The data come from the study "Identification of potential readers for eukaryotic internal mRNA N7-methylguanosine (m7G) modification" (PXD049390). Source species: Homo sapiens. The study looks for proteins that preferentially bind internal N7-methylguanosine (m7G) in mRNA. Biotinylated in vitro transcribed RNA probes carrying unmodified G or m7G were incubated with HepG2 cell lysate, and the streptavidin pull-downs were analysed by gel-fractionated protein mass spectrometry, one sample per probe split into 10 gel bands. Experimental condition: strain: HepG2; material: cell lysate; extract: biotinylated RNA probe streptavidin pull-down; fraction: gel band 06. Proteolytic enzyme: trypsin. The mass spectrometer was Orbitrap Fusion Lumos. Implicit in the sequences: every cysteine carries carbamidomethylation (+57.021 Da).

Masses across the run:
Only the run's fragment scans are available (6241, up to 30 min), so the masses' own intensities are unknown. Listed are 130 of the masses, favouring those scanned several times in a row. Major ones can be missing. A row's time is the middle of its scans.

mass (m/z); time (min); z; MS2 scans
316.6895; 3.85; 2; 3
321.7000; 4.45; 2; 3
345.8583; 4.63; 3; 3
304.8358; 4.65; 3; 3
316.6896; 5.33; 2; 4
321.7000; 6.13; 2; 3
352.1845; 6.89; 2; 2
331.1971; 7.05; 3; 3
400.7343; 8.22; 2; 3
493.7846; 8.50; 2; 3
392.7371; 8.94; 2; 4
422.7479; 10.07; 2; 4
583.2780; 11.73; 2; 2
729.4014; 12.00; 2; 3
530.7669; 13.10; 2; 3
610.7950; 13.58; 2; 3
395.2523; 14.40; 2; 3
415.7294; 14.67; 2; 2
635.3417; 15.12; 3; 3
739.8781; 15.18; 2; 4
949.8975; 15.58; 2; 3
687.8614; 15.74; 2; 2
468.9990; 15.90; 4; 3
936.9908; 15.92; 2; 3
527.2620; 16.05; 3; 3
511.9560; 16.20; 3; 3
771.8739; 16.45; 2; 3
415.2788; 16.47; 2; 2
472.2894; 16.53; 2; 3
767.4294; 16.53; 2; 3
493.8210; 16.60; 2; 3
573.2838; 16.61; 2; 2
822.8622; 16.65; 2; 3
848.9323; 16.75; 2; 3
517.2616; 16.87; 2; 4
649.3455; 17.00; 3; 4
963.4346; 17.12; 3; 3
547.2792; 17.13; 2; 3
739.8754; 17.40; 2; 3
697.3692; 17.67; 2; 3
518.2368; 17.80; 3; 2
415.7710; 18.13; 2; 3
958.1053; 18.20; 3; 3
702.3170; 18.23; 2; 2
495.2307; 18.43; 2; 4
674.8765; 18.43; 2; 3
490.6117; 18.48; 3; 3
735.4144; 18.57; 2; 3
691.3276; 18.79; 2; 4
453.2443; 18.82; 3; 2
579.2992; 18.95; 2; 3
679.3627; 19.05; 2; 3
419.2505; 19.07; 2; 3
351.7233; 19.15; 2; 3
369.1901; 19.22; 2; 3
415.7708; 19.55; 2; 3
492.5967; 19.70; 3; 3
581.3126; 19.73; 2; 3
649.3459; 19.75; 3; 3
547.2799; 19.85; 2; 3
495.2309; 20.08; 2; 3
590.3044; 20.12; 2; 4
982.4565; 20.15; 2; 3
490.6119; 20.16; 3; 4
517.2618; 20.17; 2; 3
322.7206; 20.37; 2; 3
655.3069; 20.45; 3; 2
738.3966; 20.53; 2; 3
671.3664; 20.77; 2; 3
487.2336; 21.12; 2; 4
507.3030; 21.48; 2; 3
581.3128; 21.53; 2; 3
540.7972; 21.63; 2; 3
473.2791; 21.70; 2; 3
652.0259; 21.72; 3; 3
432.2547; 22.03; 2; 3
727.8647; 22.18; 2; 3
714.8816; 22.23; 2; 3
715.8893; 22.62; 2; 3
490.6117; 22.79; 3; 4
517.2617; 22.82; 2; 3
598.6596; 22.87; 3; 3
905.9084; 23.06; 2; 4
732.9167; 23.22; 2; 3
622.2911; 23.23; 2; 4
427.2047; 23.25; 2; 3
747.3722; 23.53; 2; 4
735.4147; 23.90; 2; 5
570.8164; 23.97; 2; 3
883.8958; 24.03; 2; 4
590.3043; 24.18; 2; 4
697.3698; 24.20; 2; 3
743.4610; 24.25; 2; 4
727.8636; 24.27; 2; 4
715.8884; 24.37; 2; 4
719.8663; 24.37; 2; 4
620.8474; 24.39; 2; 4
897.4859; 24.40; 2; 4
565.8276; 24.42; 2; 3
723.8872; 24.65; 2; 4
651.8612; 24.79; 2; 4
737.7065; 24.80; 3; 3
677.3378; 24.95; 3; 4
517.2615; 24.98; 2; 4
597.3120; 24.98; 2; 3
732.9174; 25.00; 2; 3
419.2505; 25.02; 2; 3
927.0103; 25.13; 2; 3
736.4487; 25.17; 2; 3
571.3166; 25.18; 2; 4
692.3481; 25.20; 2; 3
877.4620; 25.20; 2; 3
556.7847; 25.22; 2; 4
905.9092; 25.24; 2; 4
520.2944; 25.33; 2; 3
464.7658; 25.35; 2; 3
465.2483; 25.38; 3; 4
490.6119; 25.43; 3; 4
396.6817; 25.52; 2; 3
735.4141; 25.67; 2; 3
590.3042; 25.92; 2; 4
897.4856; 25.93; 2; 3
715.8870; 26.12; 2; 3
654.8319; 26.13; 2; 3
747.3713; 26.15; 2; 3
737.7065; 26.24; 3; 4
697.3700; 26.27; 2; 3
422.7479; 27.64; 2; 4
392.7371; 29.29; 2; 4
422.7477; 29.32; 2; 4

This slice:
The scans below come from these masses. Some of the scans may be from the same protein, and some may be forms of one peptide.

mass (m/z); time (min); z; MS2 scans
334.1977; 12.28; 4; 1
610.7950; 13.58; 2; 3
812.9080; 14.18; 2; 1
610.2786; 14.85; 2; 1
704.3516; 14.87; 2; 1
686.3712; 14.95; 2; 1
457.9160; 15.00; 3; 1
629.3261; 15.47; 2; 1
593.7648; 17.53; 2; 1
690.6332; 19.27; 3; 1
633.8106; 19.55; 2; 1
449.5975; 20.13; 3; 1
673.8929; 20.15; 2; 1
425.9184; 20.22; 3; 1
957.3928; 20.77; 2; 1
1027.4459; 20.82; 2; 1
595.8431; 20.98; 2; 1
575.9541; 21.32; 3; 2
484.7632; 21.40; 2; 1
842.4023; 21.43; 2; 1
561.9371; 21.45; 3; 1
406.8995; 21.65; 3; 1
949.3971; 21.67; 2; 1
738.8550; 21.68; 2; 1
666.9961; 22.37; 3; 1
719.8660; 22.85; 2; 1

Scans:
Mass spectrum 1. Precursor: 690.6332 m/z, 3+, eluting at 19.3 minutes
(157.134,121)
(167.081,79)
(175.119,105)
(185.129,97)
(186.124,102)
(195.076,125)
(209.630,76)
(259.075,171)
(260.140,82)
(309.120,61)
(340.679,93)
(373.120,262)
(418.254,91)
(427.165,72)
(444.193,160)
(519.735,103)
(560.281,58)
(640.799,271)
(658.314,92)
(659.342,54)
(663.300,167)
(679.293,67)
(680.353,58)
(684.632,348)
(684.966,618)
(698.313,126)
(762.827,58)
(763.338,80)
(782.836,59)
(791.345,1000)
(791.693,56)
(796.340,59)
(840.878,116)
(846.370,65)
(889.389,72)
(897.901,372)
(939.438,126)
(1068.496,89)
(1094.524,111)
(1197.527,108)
Assigned peaks:
* 175.12 = y1 +R
* 418.25 = y3 +SR
* 209.63 = y3++
* 680.35 = y5 +FD
* 340.68 = y5++
* 519.74 = y8++ +NED
* 640.80 = y10++ +LE
* 698.31 = y11++ +D
* 762.83 = y12++ +E
* 791.35 = y13++ +G
* 840.88 = y14++ +V
* 897.90 = y15++ +N
* 782.84 = y13-NH3++
* 889.39 = y15-NH3++
* 259.08 = b2-NH3
* 373.12 = b3-NH3
* 684.63 = precursor-H2O+++
* 684.97 = precursor-NH3+++
Peptide call: QM(ox)NVGEDLENEDFDSRR (secure)
From: TATA box-binding protein-associated factor RNA polymerase I subunit D (TAF1D, Q9H5J8)

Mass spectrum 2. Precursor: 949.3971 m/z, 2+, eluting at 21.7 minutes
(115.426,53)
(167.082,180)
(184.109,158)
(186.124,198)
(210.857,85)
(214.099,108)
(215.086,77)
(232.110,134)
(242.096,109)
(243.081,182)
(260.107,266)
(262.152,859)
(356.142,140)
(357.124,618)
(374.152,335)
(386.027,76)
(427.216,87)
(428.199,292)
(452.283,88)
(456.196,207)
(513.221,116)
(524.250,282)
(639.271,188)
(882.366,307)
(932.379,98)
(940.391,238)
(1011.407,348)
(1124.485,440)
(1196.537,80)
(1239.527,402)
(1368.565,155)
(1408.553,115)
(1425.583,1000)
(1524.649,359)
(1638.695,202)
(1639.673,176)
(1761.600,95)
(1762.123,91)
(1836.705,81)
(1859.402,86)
Assigned peaks:
* 262.15 = y2 +SR
* 524.25 = y4 +FD
* 639.27 = y5 +D
* 882.37 = y7 +NE
* 1011.41 = y8 +E
* 1124.49 = y9 +L
* 1239.53 = y10 +D
* 1368.57 = y11 +E
* 1425.58 = y12 +G
* 1524.65 = y13 +V
* 1638.70 = y14 +N
* 260.11 = b2 +QM
* 374.15 = b3 +N
* 1408.55 = y12-NH3
* 242.10 = b2-H2O
* 243.08 = b2-NH3
* 356.14 = b3-H2O
* 357.12 = b3-NH3
* 456.20 = b4-NH3
* 513.22 = b5-NH3
* 232.11 = a2
* 940.39 = precursor-H2O++
Peptide call: QMNVGEDLENEDFDSR (secure)
From: TATA box-binding protein-associated factor RNA polymerase I subunit D (TAF1D, Q9H5J8)

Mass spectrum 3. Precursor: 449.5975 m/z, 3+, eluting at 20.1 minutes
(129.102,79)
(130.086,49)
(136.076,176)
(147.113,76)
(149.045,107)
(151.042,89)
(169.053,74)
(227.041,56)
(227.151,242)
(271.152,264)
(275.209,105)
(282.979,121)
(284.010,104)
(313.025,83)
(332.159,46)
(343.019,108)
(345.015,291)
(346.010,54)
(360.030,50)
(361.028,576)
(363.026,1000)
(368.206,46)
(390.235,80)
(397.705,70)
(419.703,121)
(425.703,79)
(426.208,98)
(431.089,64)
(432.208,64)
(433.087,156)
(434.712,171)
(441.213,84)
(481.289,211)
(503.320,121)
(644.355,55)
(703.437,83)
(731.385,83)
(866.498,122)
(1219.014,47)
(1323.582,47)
Assigned peaks:
* 147.11 = y1 +K
* 275.21 = y2 +K
* 390.24 = y3 +D
* 503.32 = y4 +I
* 703.44 = y6 +SL
* 866.50 = y7 +Y
* 271.15 = b2 +RN
* 368.21 = b3 +P
* 481.29 = b4 +I
* 644.36 = b5 +Y
* 731.39 = b6 +S
* 129.10 = y1-H2O
* 130.09 = y1-NH3
* 136.08 = imm(Y)
Peptide call: RNPIYSLIDKK (secure)
From: TATA box-binding protein-associated factor RNA polymerase I subunit D (TAF1D, Q9H5J8)

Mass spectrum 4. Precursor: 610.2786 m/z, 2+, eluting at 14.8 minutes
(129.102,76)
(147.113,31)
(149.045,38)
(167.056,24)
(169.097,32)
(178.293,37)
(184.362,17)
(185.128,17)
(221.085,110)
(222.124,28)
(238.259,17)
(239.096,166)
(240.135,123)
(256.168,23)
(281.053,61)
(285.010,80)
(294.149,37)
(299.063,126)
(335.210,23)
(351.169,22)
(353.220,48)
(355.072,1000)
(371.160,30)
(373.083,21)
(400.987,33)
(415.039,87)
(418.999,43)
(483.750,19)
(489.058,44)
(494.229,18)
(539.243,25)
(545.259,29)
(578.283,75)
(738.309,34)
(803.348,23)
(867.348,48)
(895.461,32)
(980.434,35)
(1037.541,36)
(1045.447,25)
Assigned peaks:
* 147.11 = y1 +K
* 294.15 = y2 +M(ox)
* 494.23 = y4 +AE
* 738.31 = y6 +ED
* 867.35 = y7 +E
* 980.43 = y8 +L
* 240.14 = b2 +(pyro)-QK
* 353.22 = b3 +L
* 129.10 = y1-H2O
* 545.26 = y5-CH4SO
* 803.35 = y7-CH4SO
* 222.12 = b2-H2O
* 335.21 = b3-H2O
* 578.28 = precursor-CH4SO++
Peptide call: (pyro)-QKLEEDAEM(ox)K (secure)
From: Lupus La protein (SSB, P05455)

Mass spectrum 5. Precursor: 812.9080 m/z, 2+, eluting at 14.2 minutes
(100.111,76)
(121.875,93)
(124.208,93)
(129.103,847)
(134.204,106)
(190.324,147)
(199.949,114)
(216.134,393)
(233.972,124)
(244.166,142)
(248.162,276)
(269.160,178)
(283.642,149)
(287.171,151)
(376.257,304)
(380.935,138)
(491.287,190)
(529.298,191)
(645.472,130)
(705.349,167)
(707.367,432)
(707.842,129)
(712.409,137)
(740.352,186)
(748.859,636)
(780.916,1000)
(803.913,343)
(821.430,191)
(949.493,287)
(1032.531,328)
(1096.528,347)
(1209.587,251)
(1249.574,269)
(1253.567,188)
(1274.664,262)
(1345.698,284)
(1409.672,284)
Assigned peaks:
* 248.16 = y2 +TK
* 376.26 = y3 +K
* 491.29 = y4 +D
* 707.37 = y6 +SE
* 949.49 = y8 +EI
* 1096.53 = y9 +M(ox)
* 1209.59 = y10 +L
* 1409.67 = y12 +AE
* 705.35 = y12++
* 216.13 = b2 +SK
* 287.17 = b3 +A
* 529.30 = b5 +EL
* 1249.57 = b11
* 129.10 = y1-H2O
* 1032.53 = y9-CH4SO
* 1345.70 = y12-CH4SO
* 269.16 = b3-H2O
* 780.92 = precursor-CH4SO++
* 803.91 = precursor-H2O++
Peptide call: SKAELM(ox)EISEDKTK (secure)
From: Lupus La protein (SSB, P05455)

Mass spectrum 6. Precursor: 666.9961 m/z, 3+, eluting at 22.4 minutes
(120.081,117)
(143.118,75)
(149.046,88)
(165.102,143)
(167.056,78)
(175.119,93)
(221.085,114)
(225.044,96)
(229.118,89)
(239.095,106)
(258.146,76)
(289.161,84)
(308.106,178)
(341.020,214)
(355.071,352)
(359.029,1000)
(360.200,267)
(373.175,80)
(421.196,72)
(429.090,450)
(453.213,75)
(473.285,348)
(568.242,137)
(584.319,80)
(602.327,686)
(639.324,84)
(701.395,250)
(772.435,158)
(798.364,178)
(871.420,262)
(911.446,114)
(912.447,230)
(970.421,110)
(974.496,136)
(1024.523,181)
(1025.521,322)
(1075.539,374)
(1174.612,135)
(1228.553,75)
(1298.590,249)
Assigned peaks:
* 175.12 = y1 +R
* 289.16 = y2 +N
* 360.20 = y3 +A
* 473.29 = y4 +L
* 602.33 = y5 +E
* 701.40 = y6 +V
* 772.44 = y7 +A
* 974.50 = y9 +SD
* 1075.54 = y10 +T
* 1174.61 = y11 +V
* 871.42 = y16++
* 258.15 = b3 +SGI
* 373.18 = b4 +D
* 1298.59 = b13
* 584.32 = y5-H2O
* 229.12 = int ID
* 453.21 = int SLDH
Peptide call: SGIDSLDHVTSDAVELANR (secure)
From: TATA box-binding protein-associated factor RNA polymerase I subunit D (TAF1D, Q9H5J8)

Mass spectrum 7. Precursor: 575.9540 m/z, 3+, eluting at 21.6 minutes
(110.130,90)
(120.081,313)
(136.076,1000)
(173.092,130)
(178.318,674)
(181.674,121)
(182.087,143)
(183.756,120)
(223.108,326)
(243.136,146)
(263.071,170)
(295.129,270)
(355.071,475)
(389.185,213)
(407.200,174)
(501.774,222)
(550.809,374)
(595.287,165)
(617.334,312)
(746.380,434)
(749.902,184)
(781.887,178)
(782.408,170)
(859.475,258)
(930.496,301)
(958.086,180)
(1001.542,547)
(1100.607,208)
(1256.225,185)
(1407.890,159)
Assigned peaks:
* 617.33 = y5
* 746.38 = y6 +Q(deam)
* 859.48 = y7 +I
* 930.50 = y8 +A
* 1001.54 = y9 +A
* 1100.61 = y10 +V
* 550.81 = y10++
* 781.89 = y14++
* 749.90 = y14-CH4SO++
* 223.11 = a2
* 243.14 = int IQ(deam)
* 263.07 = int DM(ox)
* 136.08 = imm(Y)
Peptide call: YSDM(ox)IVAAIQ(deam)AEKNR (probable)
From: Histone H1.0 (H1-0, P07305)

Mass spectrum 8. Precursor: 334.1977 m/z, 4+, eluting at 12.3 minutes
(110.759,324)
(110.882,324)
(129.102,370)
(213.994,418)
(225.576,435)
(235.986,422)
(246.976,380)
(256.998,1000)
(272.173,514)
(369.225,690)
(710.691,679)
Assigned peaks:
* 272.17 = y2 +PR
* 369.23 = y3 +P
Peptide call: KPNATRPVTPPR (uncertain)
From: Serine/threonine-protein phosphatase PP1-gamma catalytic subunit (PPP1CC, P36873), if the peptide is right

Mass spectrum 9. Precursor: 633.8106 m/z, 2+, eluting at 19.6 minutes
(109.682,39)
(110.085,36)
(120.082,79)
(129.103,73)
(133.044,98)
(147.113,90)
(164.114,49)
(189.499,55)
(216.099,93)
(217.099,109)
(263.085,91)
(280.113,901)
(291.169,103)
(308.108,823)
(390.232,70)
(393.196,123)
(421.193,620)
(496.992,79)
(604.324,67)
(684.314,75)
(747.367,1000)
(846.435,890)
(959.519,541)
Assigned peaks:
* 147.11 = y1 +K
* 291.17 = y3 +GS
* 390.23 = y4 +V
* 747.37 = y8
* 846.44 = y9 +V
* 959.52 = y10 +I
* 308.11 = b2 +CF
* 421.19 = b3 +I
* 129.10 = y1-H2O
* 133.04 = a1
* 280.11 = a2
* 393.20 = a3
* 120.08 = imm(F)
Peptide call: CFIVGADNVGSK (secure)
From: Large ribosomal subunit protein uL10 (RPLP0, P05388) (or a close relative)

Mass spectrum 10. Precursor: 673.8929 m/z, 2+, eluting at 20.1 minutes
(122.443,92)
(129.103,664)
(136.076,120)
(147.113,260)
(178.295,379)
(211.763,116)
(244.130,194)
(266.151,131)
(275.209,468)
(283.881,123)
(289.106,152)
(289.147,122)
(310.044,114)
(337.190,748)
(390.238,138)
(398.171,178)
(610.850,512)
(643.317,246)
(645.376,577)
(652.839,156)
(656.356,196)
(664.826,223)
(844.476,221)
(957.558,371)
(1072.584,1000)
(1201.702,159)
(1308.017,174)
Same neutral mass as scan 3, at another charge and at about the same time. Recurring here: scan 3's y1, y2 and y3.
Assigned peaks:
* 147.11 = y1 +K
* 275.21 = y2 +K
* 390.24 = y3 +D
* 844.48 = b7
* 957.56 = b8 +I
* 1072.58 = b9 +D
* 129.10 = y1-H2O
* 136.08 = imm(Y)
Peptide call: RNPIYSLIDKK (probable)
From: TATA box-binding protein-associated factor RNA polymerase I subunit D (TAF1D, Q9H5J8)

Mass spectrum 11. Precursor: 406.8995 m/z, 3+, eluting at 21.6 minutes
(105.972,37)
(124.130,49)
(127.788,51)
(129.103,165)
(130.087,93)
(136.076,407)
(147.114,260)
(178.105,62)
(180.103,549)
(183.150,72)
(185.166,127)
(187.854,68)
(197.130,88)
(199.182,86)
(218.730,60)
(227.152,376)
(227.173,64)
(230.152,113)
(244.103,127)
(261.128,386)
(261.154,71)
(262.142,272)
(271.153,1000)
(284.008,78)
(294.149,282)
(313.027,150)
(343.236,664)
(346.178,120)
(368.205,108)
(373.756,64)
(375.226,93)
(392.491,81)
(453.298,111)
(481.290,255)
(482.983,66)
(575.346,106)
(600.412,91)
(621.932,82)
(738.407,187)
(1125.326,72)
Compared with scan 3, the neutral mass is about 128.09 Da lighter. The peaks in common include that scan's b2, b3, b4 and y1. Moved by the same mass: scan 3's y3 to 262.14 (y2 here), y4 to 375.23 (y3 here), y6 to 575.35 (y5 here), y7 to 738.41 (y6 here).
Assigned peaks:
* 147.11 = y1 +K
* 262.14 = y2 +D
* 375.23 = y3 +I
* 575.35 = y5 +SL
* 738.41 = y6 +Y
* 271.15 = b2 +RN
* 368.21 = b3 +P
* 481.29 = b4 +I
* 129.10 = y1-H2O
* 130.09 = y1-NH3
* 453.30 = a4
* 136.08 = imm(Y)
Peptide call: RNPIYSLIDK (secure)
From: TATA box-binding protein-associated factor RNA polymerase I subunit D (TAF1D, Q9H5J8)

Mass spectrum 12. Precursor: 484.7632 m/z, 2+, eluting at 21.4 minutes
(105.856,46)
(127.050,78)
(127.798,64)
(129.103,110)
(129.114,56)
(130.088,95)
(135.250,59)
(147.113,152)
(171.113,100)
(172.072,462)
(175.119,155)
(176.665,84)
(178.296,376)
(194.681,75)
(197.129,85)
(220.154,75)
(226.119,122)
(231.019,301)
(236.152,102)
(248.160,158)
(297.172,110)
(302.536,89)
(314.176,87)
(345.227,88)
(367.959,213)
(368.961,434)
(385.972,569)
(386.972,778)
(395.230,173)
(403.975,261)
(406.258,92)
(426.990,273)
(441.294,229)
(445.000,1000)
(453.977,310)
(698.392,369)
Assigned peaks:
* 147.11 = y1 +K
* 248.16 = y2 +T
* 395.23 = y3 +F
* 698.39 = y6 +GFV
* 172.07 = b2 +GN
* 129.10 = y1-H2O
* 130.09 = y1-NH3
Peptide call: GNVGFVFTK (probable)
From: Large ribosomal subunit protein uL10 (RPLP0, P05388) (or a close relative)

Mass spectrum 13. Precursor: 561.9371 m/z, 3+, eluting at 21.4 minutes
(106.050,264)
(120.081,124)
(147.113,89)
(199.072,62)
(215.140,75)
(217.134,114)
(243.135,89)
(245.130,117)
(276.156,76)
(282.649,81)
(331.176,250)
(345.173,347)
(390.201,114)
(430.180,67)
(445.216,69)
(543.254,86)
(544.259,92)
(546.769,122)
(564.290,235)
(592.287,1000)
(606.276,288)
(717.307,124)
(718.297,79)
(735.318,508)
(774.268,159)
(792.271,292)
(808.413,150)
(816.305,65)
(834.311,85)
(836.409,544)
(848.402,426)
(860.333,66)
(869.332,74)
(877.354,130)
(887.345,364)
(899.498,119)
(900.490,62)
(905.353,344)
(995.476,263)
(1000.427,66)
Assigned peaks:
* 147.11 = y1 +K
* 276.16 = y2 +E
* 390.20 = y3 +N
* 606.28 = y5 +SE
* 735.32 = y6 +E
* 848.40 = y7 +L
* 995.48 = y8 +F
* 546.77 = y9++ +P
* 445.22 = b5
* 592.29 = b6 +F
* 345.17 = b7++ +P
* 836.41 = b8 +F
* 717.31 = y6-H2O
* 718.30 = y6-NH3
* 564.29 = a6
* 808.41 = a8
* 215.14 = int LE-CO
* 217.13 = int FP-CO
* 243.14 = int LE
* 245.13 = int FP
* 120.08 = imm(F)
Peptide call: SRGSGFPFLESENEK (secure)
From: TATA box-binding protein-associated factor RNA polymerase I subunit D (TAF1D, Q9H5J8)

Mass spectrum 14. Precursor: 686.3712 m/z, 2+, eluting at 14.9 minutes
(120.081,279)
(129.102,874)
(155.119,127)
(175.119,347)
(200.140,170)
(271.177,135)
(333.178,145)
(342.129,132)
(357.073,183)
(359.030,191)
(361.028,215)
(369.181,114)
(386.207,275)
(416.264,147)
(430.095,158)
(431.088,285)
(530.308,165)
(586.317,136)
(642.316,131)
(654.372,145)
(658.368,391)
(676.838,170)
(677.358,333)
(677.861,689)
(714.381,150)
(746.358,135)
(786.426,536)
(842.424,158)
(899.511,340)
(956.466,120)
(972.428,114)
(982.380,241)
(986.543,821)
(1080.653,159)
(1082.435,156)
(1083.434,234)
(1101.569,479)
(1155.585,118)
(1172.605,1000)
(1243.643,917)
Assigned peaks:
* 175.12 = y1 +R
* 416.26 = y3 +LQ
* 530.31 = y4 +N
* 658.37 = y5 +Q
* 786.43 = y6 +Q
* 899.51 = y7 +L
* 986.54 = y8 +S
* 1101.57 = y9 +D
* 1172.61 = y10 +A
* 1243.64 = y11 +A
* 200.14 = b2 +KA
* 271.18 = b3 +A
* 386.21 = b4 +D
* 586.32 = b6 +SL
* 714.38 = b7 +Q
* 1155.59 = y10-NH3
* 369.18 = b4-NH3
* 677.86 = precursor-NH3++
Peptide call: KAADSLQQNLQR (secure)
From: Lysine-rich nucleolar protein 1 (KNOP1, Q1ED39)

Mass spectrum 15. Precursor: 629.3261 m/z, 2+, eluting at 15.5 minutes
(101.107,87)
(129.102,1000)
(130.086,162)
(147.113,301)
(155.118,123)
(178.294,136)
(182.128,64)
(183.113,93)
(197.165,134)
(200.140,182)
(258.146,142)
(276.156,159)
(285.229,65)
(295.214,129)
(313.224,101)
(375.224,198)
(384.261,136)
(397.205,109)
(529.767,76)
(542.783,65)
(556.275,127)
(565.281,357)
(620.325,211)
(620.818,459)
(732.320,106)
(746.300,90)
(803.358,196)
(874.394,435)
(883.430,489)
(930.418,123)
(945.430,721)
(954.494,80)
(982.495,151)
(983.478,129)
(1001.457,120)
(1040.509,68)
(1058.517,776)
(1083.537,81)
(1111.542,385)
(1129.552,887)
Assigned peaks:
* 147.11 = y1 +K
* 276.16 = y2 +E
* 375.22 = y3 +V
* 732.32 = y6 +GYD(na)
* 803.36 = y7 +A
* 874.39 = y8 +A
* 945.43 = y9 +A
* 1058.52 = y10 +L
* 1129.55 = y11 +A
* 565.28 = y11++
* 200.14 = b2 +KA
* 313.22 = b3 +L
* 384.26 = b4 +A
* 883.43 = b9
* 982.50 = b10 +V
* 1111.54 = b11 +E
* 556.28 = b11++
* 129.10 = y1-H2O
* 130.09 = y1-NH3
* 258.15 = y2-H2O
* 1040.51 = y10-H2O
* 182.13 = b2-H2O
* 183.11 = b2-NH3
* 295.21 = b3-H2O
* 101.11 = a1
* 285.23 = a3
* 620.33 = precursor-H2O++
* 620.82 = precursor-NH3++
Peptide call: KALAAAGYDVEK plus a sodium ion in place of a proton (+21.982 Da), site not determined (probable)
From: Histone H1.4 (H1-4, P10412) (or a close relative)

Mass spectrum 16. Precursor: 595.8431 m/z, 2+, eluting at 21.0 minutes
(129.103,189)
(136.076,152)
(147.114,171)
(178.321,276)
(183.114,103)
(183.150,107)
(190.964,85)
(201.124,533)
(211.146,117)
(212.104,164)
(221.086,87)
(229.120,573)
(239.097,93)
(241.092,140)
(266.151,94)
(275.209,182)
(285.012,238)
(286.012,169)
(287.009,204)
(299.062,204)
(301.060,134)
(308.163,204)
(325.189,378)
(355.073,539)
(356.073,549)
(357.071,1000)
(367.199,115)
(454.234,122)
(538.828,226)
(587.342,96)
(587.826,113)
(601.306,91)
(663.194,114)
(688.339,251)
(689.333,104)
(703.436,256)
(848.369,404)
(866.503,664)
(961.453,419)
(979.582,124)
Compared with scan 3, the neutral mass is about 156.10 Da lighter. Shared peaks include that scan's y1, y2, y6 and y7. Shifted by that mass: scan 3's b3 to 212.10 (b2 here), b4 to 325.19 (b3 here).
Assigned peaks:
* 147.11 = y1 +K
* 275.21 = y2 +K
* 703.44 = y6
* 866.50 = y7 +Y
* 979.58 = y8 +I
* 538.83 = y9++ +P
* 212.10 = b2 +NP
* 325.19 = b3 +I
* 129.10 = y1-H2O
* 308.16 = b3-NH3
* 136.08 = imm(Y)
Peptide call: NPIYSLIDKK (secure)
From: TATA box-binding protein-associated factor RNA polymerase I subunit D (TAF1D, Q9H5J8)
Likely co-fragmented peptide: VELCSFSGYK (2+), giving b2 229.12, y3 367.20, y4 454.23, y6 688.34, y7 848.37, y8 961.45

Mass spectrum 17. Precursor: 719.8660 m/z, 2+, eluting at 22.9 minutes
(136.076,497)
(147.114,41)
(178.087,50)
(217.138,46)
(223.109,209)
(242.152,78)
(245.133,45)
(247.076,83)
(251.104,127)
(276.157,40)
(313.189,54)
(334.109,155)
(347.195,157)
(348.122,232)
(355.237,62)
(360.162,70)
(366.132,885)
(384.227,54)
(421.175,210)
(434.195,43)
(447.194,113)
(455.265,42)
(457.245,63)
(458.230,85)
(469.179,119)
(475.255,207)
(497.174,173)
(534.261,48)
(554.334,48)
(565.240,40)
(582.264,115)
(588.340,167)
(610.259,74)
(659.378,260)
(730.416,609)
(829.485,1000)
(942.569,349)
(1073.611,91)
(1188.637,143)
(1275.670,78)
Assigned peaks:
* 147.11 = y1 +K
* 276.16 = y2 +E
* 347.20 = y3 +A
* 475.26 = y4 +Q
* 588.34 = y5 +I
* 659.38 = y6 +A
* 730.42 = y7 +A
* 829.49 = y8 +V
* 942.57 = y9 +I
* 1073.61 = y10 +M
* 1188.64 = y11 +D
* 1275.67 = y12 +S
* 251.10 = b2 +YS
* 366.13 = b3 +D
* 497.17 = b4 +M
* 610.26 = b5 +I
* 457.25 = y4-H2O
* 458.23 = y4-NH3
* 348.12 = b3-H2O
* 223.11 = a2
* 469.18 = a4
* 582.26 = a5
* 217.14 = int MI-CO
* 242.15 = int IQ
* 245.13 = int MI
* 247.08 = int DM
* 313.19 = int AIQ
* 334.11 = int SDM
* 355.24 = int IVAA
* 360.16 = int DMI
* 384.23 = int AAIQ
* 447.19 = int SDMI
* 136.08 = imm(Y)
Peptide call: YSDMIVAAIQAEK (secure)
From: Histone H1.0 (H1-0, P07305)

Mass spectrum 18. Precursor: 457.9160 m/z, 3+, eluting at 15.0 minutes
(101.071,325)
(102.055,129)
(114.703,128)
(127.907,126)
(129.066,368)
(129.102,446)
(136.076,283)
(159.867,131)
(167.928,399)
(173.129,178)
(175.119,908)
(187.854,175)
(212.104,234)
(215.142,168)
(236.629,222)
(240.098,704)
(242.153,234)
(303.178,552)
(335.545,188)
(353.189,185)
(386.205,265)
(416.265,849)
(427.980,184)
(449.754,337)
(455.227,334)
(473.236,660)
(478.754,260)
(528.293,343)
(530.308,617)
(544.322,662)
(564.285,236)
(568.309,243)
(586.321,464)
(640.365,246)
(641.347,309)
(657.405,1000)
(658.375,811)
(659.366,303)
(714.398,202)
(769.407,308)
The same neutral mass as scan 14, at another charge and at about the same time. The peaks in common include that scan's b4, b6, y1, y3 and y4.
Assigned peaks:
* 175.12 = y1 +R
* 303.18 = y2 +Q
* 416.27 = y3 +L
* 530.31 = y4 +N
* 386.21 = b4
* 473.24 = b5 +S
* 586.32 = b6 +L
* 641.35 = y5-NH3
* 769.41 = y6-NH3
* 455.23 = b5-H2O
* 568.31 = b6-H2O
* 242.15 = int LQ
* 101.07 = imm(Q)
Peptide call: KAADSLQQNLQR (secure)
From: Lysine-rich nucleolar protein 1 (KNOP1, Q1ED39)

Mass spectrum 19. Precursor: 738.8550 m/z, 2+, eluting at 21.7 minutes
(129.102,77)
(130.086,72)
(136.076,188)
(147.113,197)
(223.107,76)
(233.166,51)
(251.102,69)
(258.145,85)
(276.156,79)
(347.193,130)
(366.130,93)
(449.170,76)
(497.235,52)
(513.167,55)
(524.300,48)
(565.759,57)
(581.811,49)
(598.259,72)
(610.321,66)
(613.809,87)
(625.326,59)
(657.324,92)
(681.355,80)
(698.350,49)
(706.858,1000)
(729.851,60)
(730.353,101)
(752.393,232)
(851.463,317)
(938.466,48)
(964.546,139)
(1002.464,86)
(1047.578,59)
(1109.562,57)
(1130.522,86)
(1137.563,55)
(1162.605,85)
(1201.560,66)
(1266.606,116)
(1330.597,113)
Assigned peaks: nothing assigned
Peptide call: none found

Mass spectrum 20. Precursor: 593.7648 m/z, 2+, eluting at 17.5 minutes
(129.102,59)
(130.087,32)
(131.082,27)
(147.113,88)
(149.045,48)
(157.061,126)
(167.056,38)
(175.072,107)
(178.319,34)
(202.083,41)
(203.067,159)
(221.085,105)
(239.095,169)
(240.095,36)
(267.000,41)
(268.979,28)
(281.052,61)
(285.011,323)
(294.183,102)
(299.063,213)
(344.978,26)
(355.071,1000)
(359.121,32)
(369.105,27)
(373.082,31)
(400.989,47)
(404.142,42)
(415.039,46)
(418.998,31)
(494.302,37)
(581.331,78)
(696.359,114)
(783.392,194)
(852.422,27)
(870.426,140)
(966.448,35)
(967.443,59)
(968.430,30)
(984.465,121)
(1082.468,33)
Assigned peaks:
* 147.11 = y1 +K
* 294.18 = y2 +F
* 494.30 = y4 +SL
* 581.33 = y5 +S
* 696.36 = y6 +D
* 783.39 = y7 +S
* 870.43 = y8 +S
* 984.47 = y9 +N
* 203.07 = b2 +SD
* 404.14 = b4 +NS
* 129.10 = y1-H2O
* 130.09 = y1-NH3
* 966.45 = y9-H2O
* 967.44 = y9-NH3
* 1082.47 = y10-NH3
* 175.07 = a2
Peptide call: SDNSSDSSLFK (secure)
From: TATA box-binding protein-associated factor RNA polymerase I subunit D (TAF1D, Q9H5J8)

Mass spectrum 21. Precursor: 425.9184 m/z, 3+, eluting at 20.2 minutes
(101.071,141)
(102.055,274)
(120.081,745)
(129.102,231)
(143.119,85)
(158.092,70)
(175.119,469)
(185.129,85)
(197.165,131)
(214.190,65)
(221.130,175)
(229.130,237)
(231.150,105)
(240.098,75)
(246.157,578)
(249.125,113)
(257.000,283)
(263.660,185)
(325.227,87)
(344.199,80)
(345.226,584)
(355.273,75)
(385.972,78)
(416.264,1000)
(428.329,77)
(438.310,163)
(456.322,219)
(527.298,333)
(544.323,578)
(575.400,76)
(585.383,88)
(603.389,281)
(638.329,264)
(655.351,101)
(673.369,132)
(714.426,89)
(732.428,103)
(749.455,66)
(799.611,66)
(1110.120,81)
Assigned peaks:
* 175.12 = y1 +R
* 246.16 = y2 +A
* 345.23 = y3 +V
* 416.26 = y4 +A
* 544.32 = y5 +Q
* 673.37 = y6 +E
* 355.27 = b3 +KIL
* 456.32 = b4 +T
* 603.39 = b5 +F
* 732.43 = b6 +E
* 158.09 = y1-NH3
* 229.13 = y2-NH3
* 527.30 = y5-NH3
* 655.35 = y6-H2O
* 438.31 = b4-H2O
* 585.38 = b5-H2O
* 714.43 = b6-H2O
* 214.19 = a2
* 221.13 = int TF-CO
* 249.13 = int TF
* 101.07 = imm(Q)
* 102.06 = imm(E)
* 120.08 = imm(F)
Peptide call: KILTFEQAVAR (secure)
From: TATA box-binding protein-associated factor RNA polymerase I subunit D (TAF1D, Q9H5J8)

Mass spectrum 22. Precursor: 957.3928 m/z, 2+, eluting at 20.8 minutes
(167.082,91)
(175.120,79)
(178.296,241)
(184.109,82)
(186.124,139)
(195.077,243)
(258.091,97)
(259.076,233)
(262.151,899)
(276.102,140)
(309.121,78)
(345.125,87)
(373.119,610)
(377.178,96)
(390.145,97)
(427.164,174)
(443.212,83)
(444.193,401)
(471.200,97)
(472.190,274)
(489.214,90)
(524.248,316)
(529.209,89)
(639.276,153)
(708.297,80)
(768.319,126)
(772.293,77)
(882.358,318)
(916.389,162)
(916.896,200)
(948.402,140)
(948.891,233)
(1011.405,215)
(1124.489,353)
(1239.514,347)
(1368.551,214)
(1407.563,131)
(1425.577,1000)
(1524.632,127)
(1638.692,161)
Compared with scan 2, this peptide measures about 15.99 Da heavier. Recurring here: that scan's y5, y7, y8, y9, y10, y11, y12 and y14. Moved by the same mass: scan 2's b2 to 276.10, b3 to 390.15.
Assigned peaks:
* 175.12 = y1 +R
* 262.15 = y2 +S
* 377.18 = y3 +D
* 524.25 = y4 +F
* 639.28 = y5 +D
* 768.32 = y6 +E
* 882.36 = y7 +N
* 1011.41 = y8 +E
* 1124.49 = y9 +L
* 1239.51 = y10 +D
* 1368.55 = y11 +E
* 1425.58 = y12 +G
* 1638.69 = y14 +NV
* 276.10 = b2 +QM(ox)
* 390.15 = b3 +N
* 489.21 = b4 +V
* 1407.56 = y12-H2O
* 258.09 = b2-H2O
* 259.08 = b2-NH3
* 373.12 = b3-NH3
* 471.20 = b4-H2O
* 472.19 = b4-NH3
* 529.21 = b5-NH3
* 772.29 = b7-H2O
* 948.89 = precursor-NH3++
Peptide call: QM(ox)NVGEDLENEDFDSR (secure)
From: TATA box-binding protein-associated factor RNA polymerase I subunit D (TAF1D, Q9H5J8)

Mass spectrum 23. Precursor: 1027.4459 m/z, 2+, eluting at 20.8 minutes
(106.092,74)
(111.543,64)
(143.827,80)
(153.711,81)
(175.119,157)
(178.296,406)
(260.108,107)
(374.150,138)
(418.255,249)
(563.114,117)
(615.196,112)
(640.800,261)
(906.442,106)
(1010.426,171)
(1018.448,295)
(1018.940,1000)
Relative to scan 1, this peptide measures about 16.00 Da lighter. The peaks in common include that scan's y1, y3 and y10++.
Assigned peaks:
* 175.12 = y1 +R
* 418.26 = y3 +SR
* 640.80 = y10++
* 260.11 = b2 +QM
* 374.15 = b3 +N
* 1018.45 = precursor-H2O++
* 1018.94 = precursor-NH3++
Peptide call: QMNVGEDLENEDFDSRR (probable)
From: TATA box-binding protein-associated factor RNA polymerase I subunit D (TAF1D, Q9H5J8)

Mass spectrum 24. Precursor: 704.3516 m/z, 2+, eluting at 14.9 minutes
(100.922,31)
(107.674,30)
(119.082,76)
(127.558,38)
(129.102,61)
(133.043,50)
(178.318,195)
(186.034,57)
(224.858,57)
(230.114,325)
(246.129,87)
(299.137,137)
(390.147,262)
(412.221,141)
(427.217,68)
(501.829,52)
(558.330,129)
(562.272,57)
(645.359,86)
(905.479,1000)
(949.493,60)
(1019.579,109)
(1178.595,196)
Assigned peaks:
* 558.33 = y5
* 645.36 = y6 +S
* 905.48 = y8 +PY
* 1178.60 = y10 +CI
* 230.11 = b2 +TQ
* 390.15 = b3 +C
* 129.10 = y1-H2O
* 412.22 = int PKGE
* 133.04 = imm(C(cam))
Peptide call: TQCIPYSPKGEK (probable)
From: TATA box-binding protein-associated factor RNA polymerase I subunit D (TAF1D, Q9H5J8)

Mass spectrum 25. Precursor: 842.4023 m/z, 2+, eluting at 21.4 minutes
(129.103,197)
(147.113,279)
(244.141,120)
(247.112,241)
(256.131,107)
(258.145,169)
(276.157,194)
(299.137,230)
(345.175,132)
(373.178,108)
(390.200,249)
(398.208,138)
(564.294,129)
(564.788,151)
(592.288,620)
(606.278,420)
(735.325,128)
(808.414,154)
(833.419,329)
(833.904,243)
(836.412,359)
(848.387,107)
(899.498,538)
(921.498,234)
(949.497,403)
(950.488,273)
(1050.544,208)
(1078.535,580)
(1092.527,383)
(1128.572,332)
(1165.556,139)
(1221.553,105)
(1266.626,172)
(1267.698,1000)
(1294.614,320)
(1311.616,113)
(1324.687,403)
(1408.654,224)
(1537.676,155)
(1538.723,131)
Same neutral mass as scan 13, at another charge and at about the same time. The peaks in common include that scan's b6, b7++, b8, y1, y2, y3, y5 and y6.
Assigned peaks:
* 147.11 = y1 +K
* 276.16 = y2 +E
* 390.20 = y3 +N
* 606.28 = y5 +SE
* 735.33 = y6 +E
* 1092.53 = y9 +PFL
* 244.14 = b2 +SR
* 592.29 = b6
* 345.18 = b7++ +P
* 836.41 = b8 +F
* 949.50 = b9 +L
* 1078.54 = b10 +E
* 1165.56 = b11 +S
* 1294.61 = b12 +E
* 1408.65 = b13 +N
* 1537.68 = b14 +E
* 129.10 = y1-H2O
* 258.15 = y2-H2O
* 373.18 = y3-NH3
* 564.29 = a6
* 808.41 = a8
* 921.50 = a9
* 1050.54 = a10
* 1266.63 = a12
* 833.90 = precursor-NH3++
Peptide call: SRGSGFPFLESENEK (secure)
From: TATA box-binding protein-associated factor RNA polymerase I subunit D (TAF1D, Q9H5J8)

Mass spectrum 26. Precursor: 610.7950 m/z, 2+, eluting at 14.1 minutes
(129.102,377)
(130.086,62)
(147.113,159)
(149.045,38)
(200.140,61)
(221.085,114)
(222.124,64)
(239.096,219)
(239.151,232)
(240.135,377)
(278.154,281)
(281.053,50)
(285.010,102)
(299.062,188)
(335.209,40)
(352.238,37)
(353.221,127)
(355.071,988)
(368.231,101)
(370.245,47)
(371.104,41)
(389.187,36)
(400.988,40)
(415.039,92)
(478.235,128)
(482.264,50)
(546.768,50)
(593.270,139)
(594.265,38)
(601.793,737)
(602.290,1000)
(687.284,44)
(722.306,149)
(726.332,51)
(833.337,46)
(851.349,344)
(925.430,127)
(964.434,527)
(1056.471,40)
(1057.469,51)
Assigned peaks:
* 147.11 = y1 +K
* 278.15 = y2 +M
* 478.24 = y4 +AE
* 722.31 = y6 +ED
* 851.35 = y7 +E
* 964.43 = y8 +L
* 546.77 = y9++ +K
* 370.25 = b3 +QKL
* 129.10 = y1-H2O
* 130.09 = y1-NH3
* 389.19 = y3-H2O
* 833.34 = y7-H2O
* 239.15 = b2-H2O
* 240.14 = b2-NH3
* 352.24 = b3-H2O
* 353.22 = b3-NH3
* 482.26 = b4-NH3
* 726.33 = b6-NH3
* 925.43 = b8-H2O
* 1056.47 = b9-H2O
* 601.79 = precursor-H2O++
* 602.29 = precursor-NH3++
* 1057.47 = b9-H2O M+1
Peptide call: QKLEEDAEMK (secure)
From: Lupus La protein (SSB, P05455)

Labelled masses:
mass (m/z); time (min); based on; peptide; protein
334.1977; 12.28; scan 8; KPNATRPVTPPR (uncertain); PPP1CC, if the peptide is right
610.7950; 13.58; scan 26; QKLEEDAEMK; SSB
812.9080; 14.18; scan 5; SKAELM(ox)EISEDKTK; SSB
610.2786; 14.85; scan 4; (pyro)-QKLEEDAEM(ox)K; SSB
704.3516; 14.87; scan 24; TQCIPYSPKGEK; TAF1D
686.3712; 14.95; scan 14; KAADSLQQNLQR; KNOP1
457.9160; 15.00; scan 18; KAADSLQQNLQR; KNOP1
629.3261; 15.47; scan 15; KALAAAGYDVEK, carrying a sodium ion in place of a proton (+21.982 Da) at an undetermined site; H1-4 (or a close relative)
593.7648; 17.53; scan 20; SDNSSDSSLFK; TAF1D
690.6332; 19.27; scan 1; QM(ox)NVGEDLENEDFDSRR; TAF1D
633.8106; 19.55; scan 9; CFIVGADNVGSK; RPLP0 (or a close relative)
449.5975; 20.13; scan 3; RNPIYSLIDKK; TAF1D
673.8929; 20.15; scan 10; RNPIYSLIDKK; TAF1D
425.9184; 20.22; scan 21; KILTFEQAVAR; TAF1D
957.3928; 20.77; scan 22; QM(ox)NVGEDLENEDFDSR; TAF1D
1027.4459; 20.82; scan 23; QMNVGEDLENEDFDSRR; TAF1D
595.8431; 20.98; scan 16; NPIYSLIDKK; TAF1D
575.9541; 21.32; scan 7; YSDM(ox)IVAAIQ(deam)AEKNR; H1-0
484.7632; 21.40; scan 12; GNVGFVFTK; RPLP0 (or a close relative)
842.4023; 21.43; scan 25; SRGSGFPFLESENEK; TAF1D
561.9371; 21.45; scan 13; SRGSGFPFLESENEK; TAF1D
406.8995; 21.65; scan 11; RNPIYSLIDK; TAF1D
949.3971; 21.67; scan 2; QMNVGEDLENEDFDSR; TAF1D
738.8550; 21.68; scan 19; unassigned; -
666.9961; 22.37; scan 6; SGIDSLDHVTSDAVELANR; TAF1D
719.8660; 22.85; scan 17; YSDMIVAAIQAEK; H1-0

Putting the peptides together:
- Scans 1, 2, 3, 6, 10, 11, 13, 16, 20, 21, 22, 23, 24 and 25: 10 peptides of TATA box-binding protein-associated factor RNA polymerase I subunit D (TAF1D, Q9H5J8). These scans cover residues 4-45, 113-123, 128-142, 148-158 and 179-195 of its 278 residues.
- Scans 4, 5 and 26: 2 peptides of Lupus La protein (SSB, P05455). These scans cover residues 75-88 and 215-224 of its 408 residues.
- Scans 7 and 17: 2 peptides of Histone H1.0 (H1-0, P07305). These scans cover residues 28-42 of its 194 residues.
- Scans 9 and 12: 2 peptides of Large ribosomal subunit protein uL10 (RPLP0, P05388). These scans cover residues 27-38 and 84-92 of its 317 residues. Each could also come from a close relative.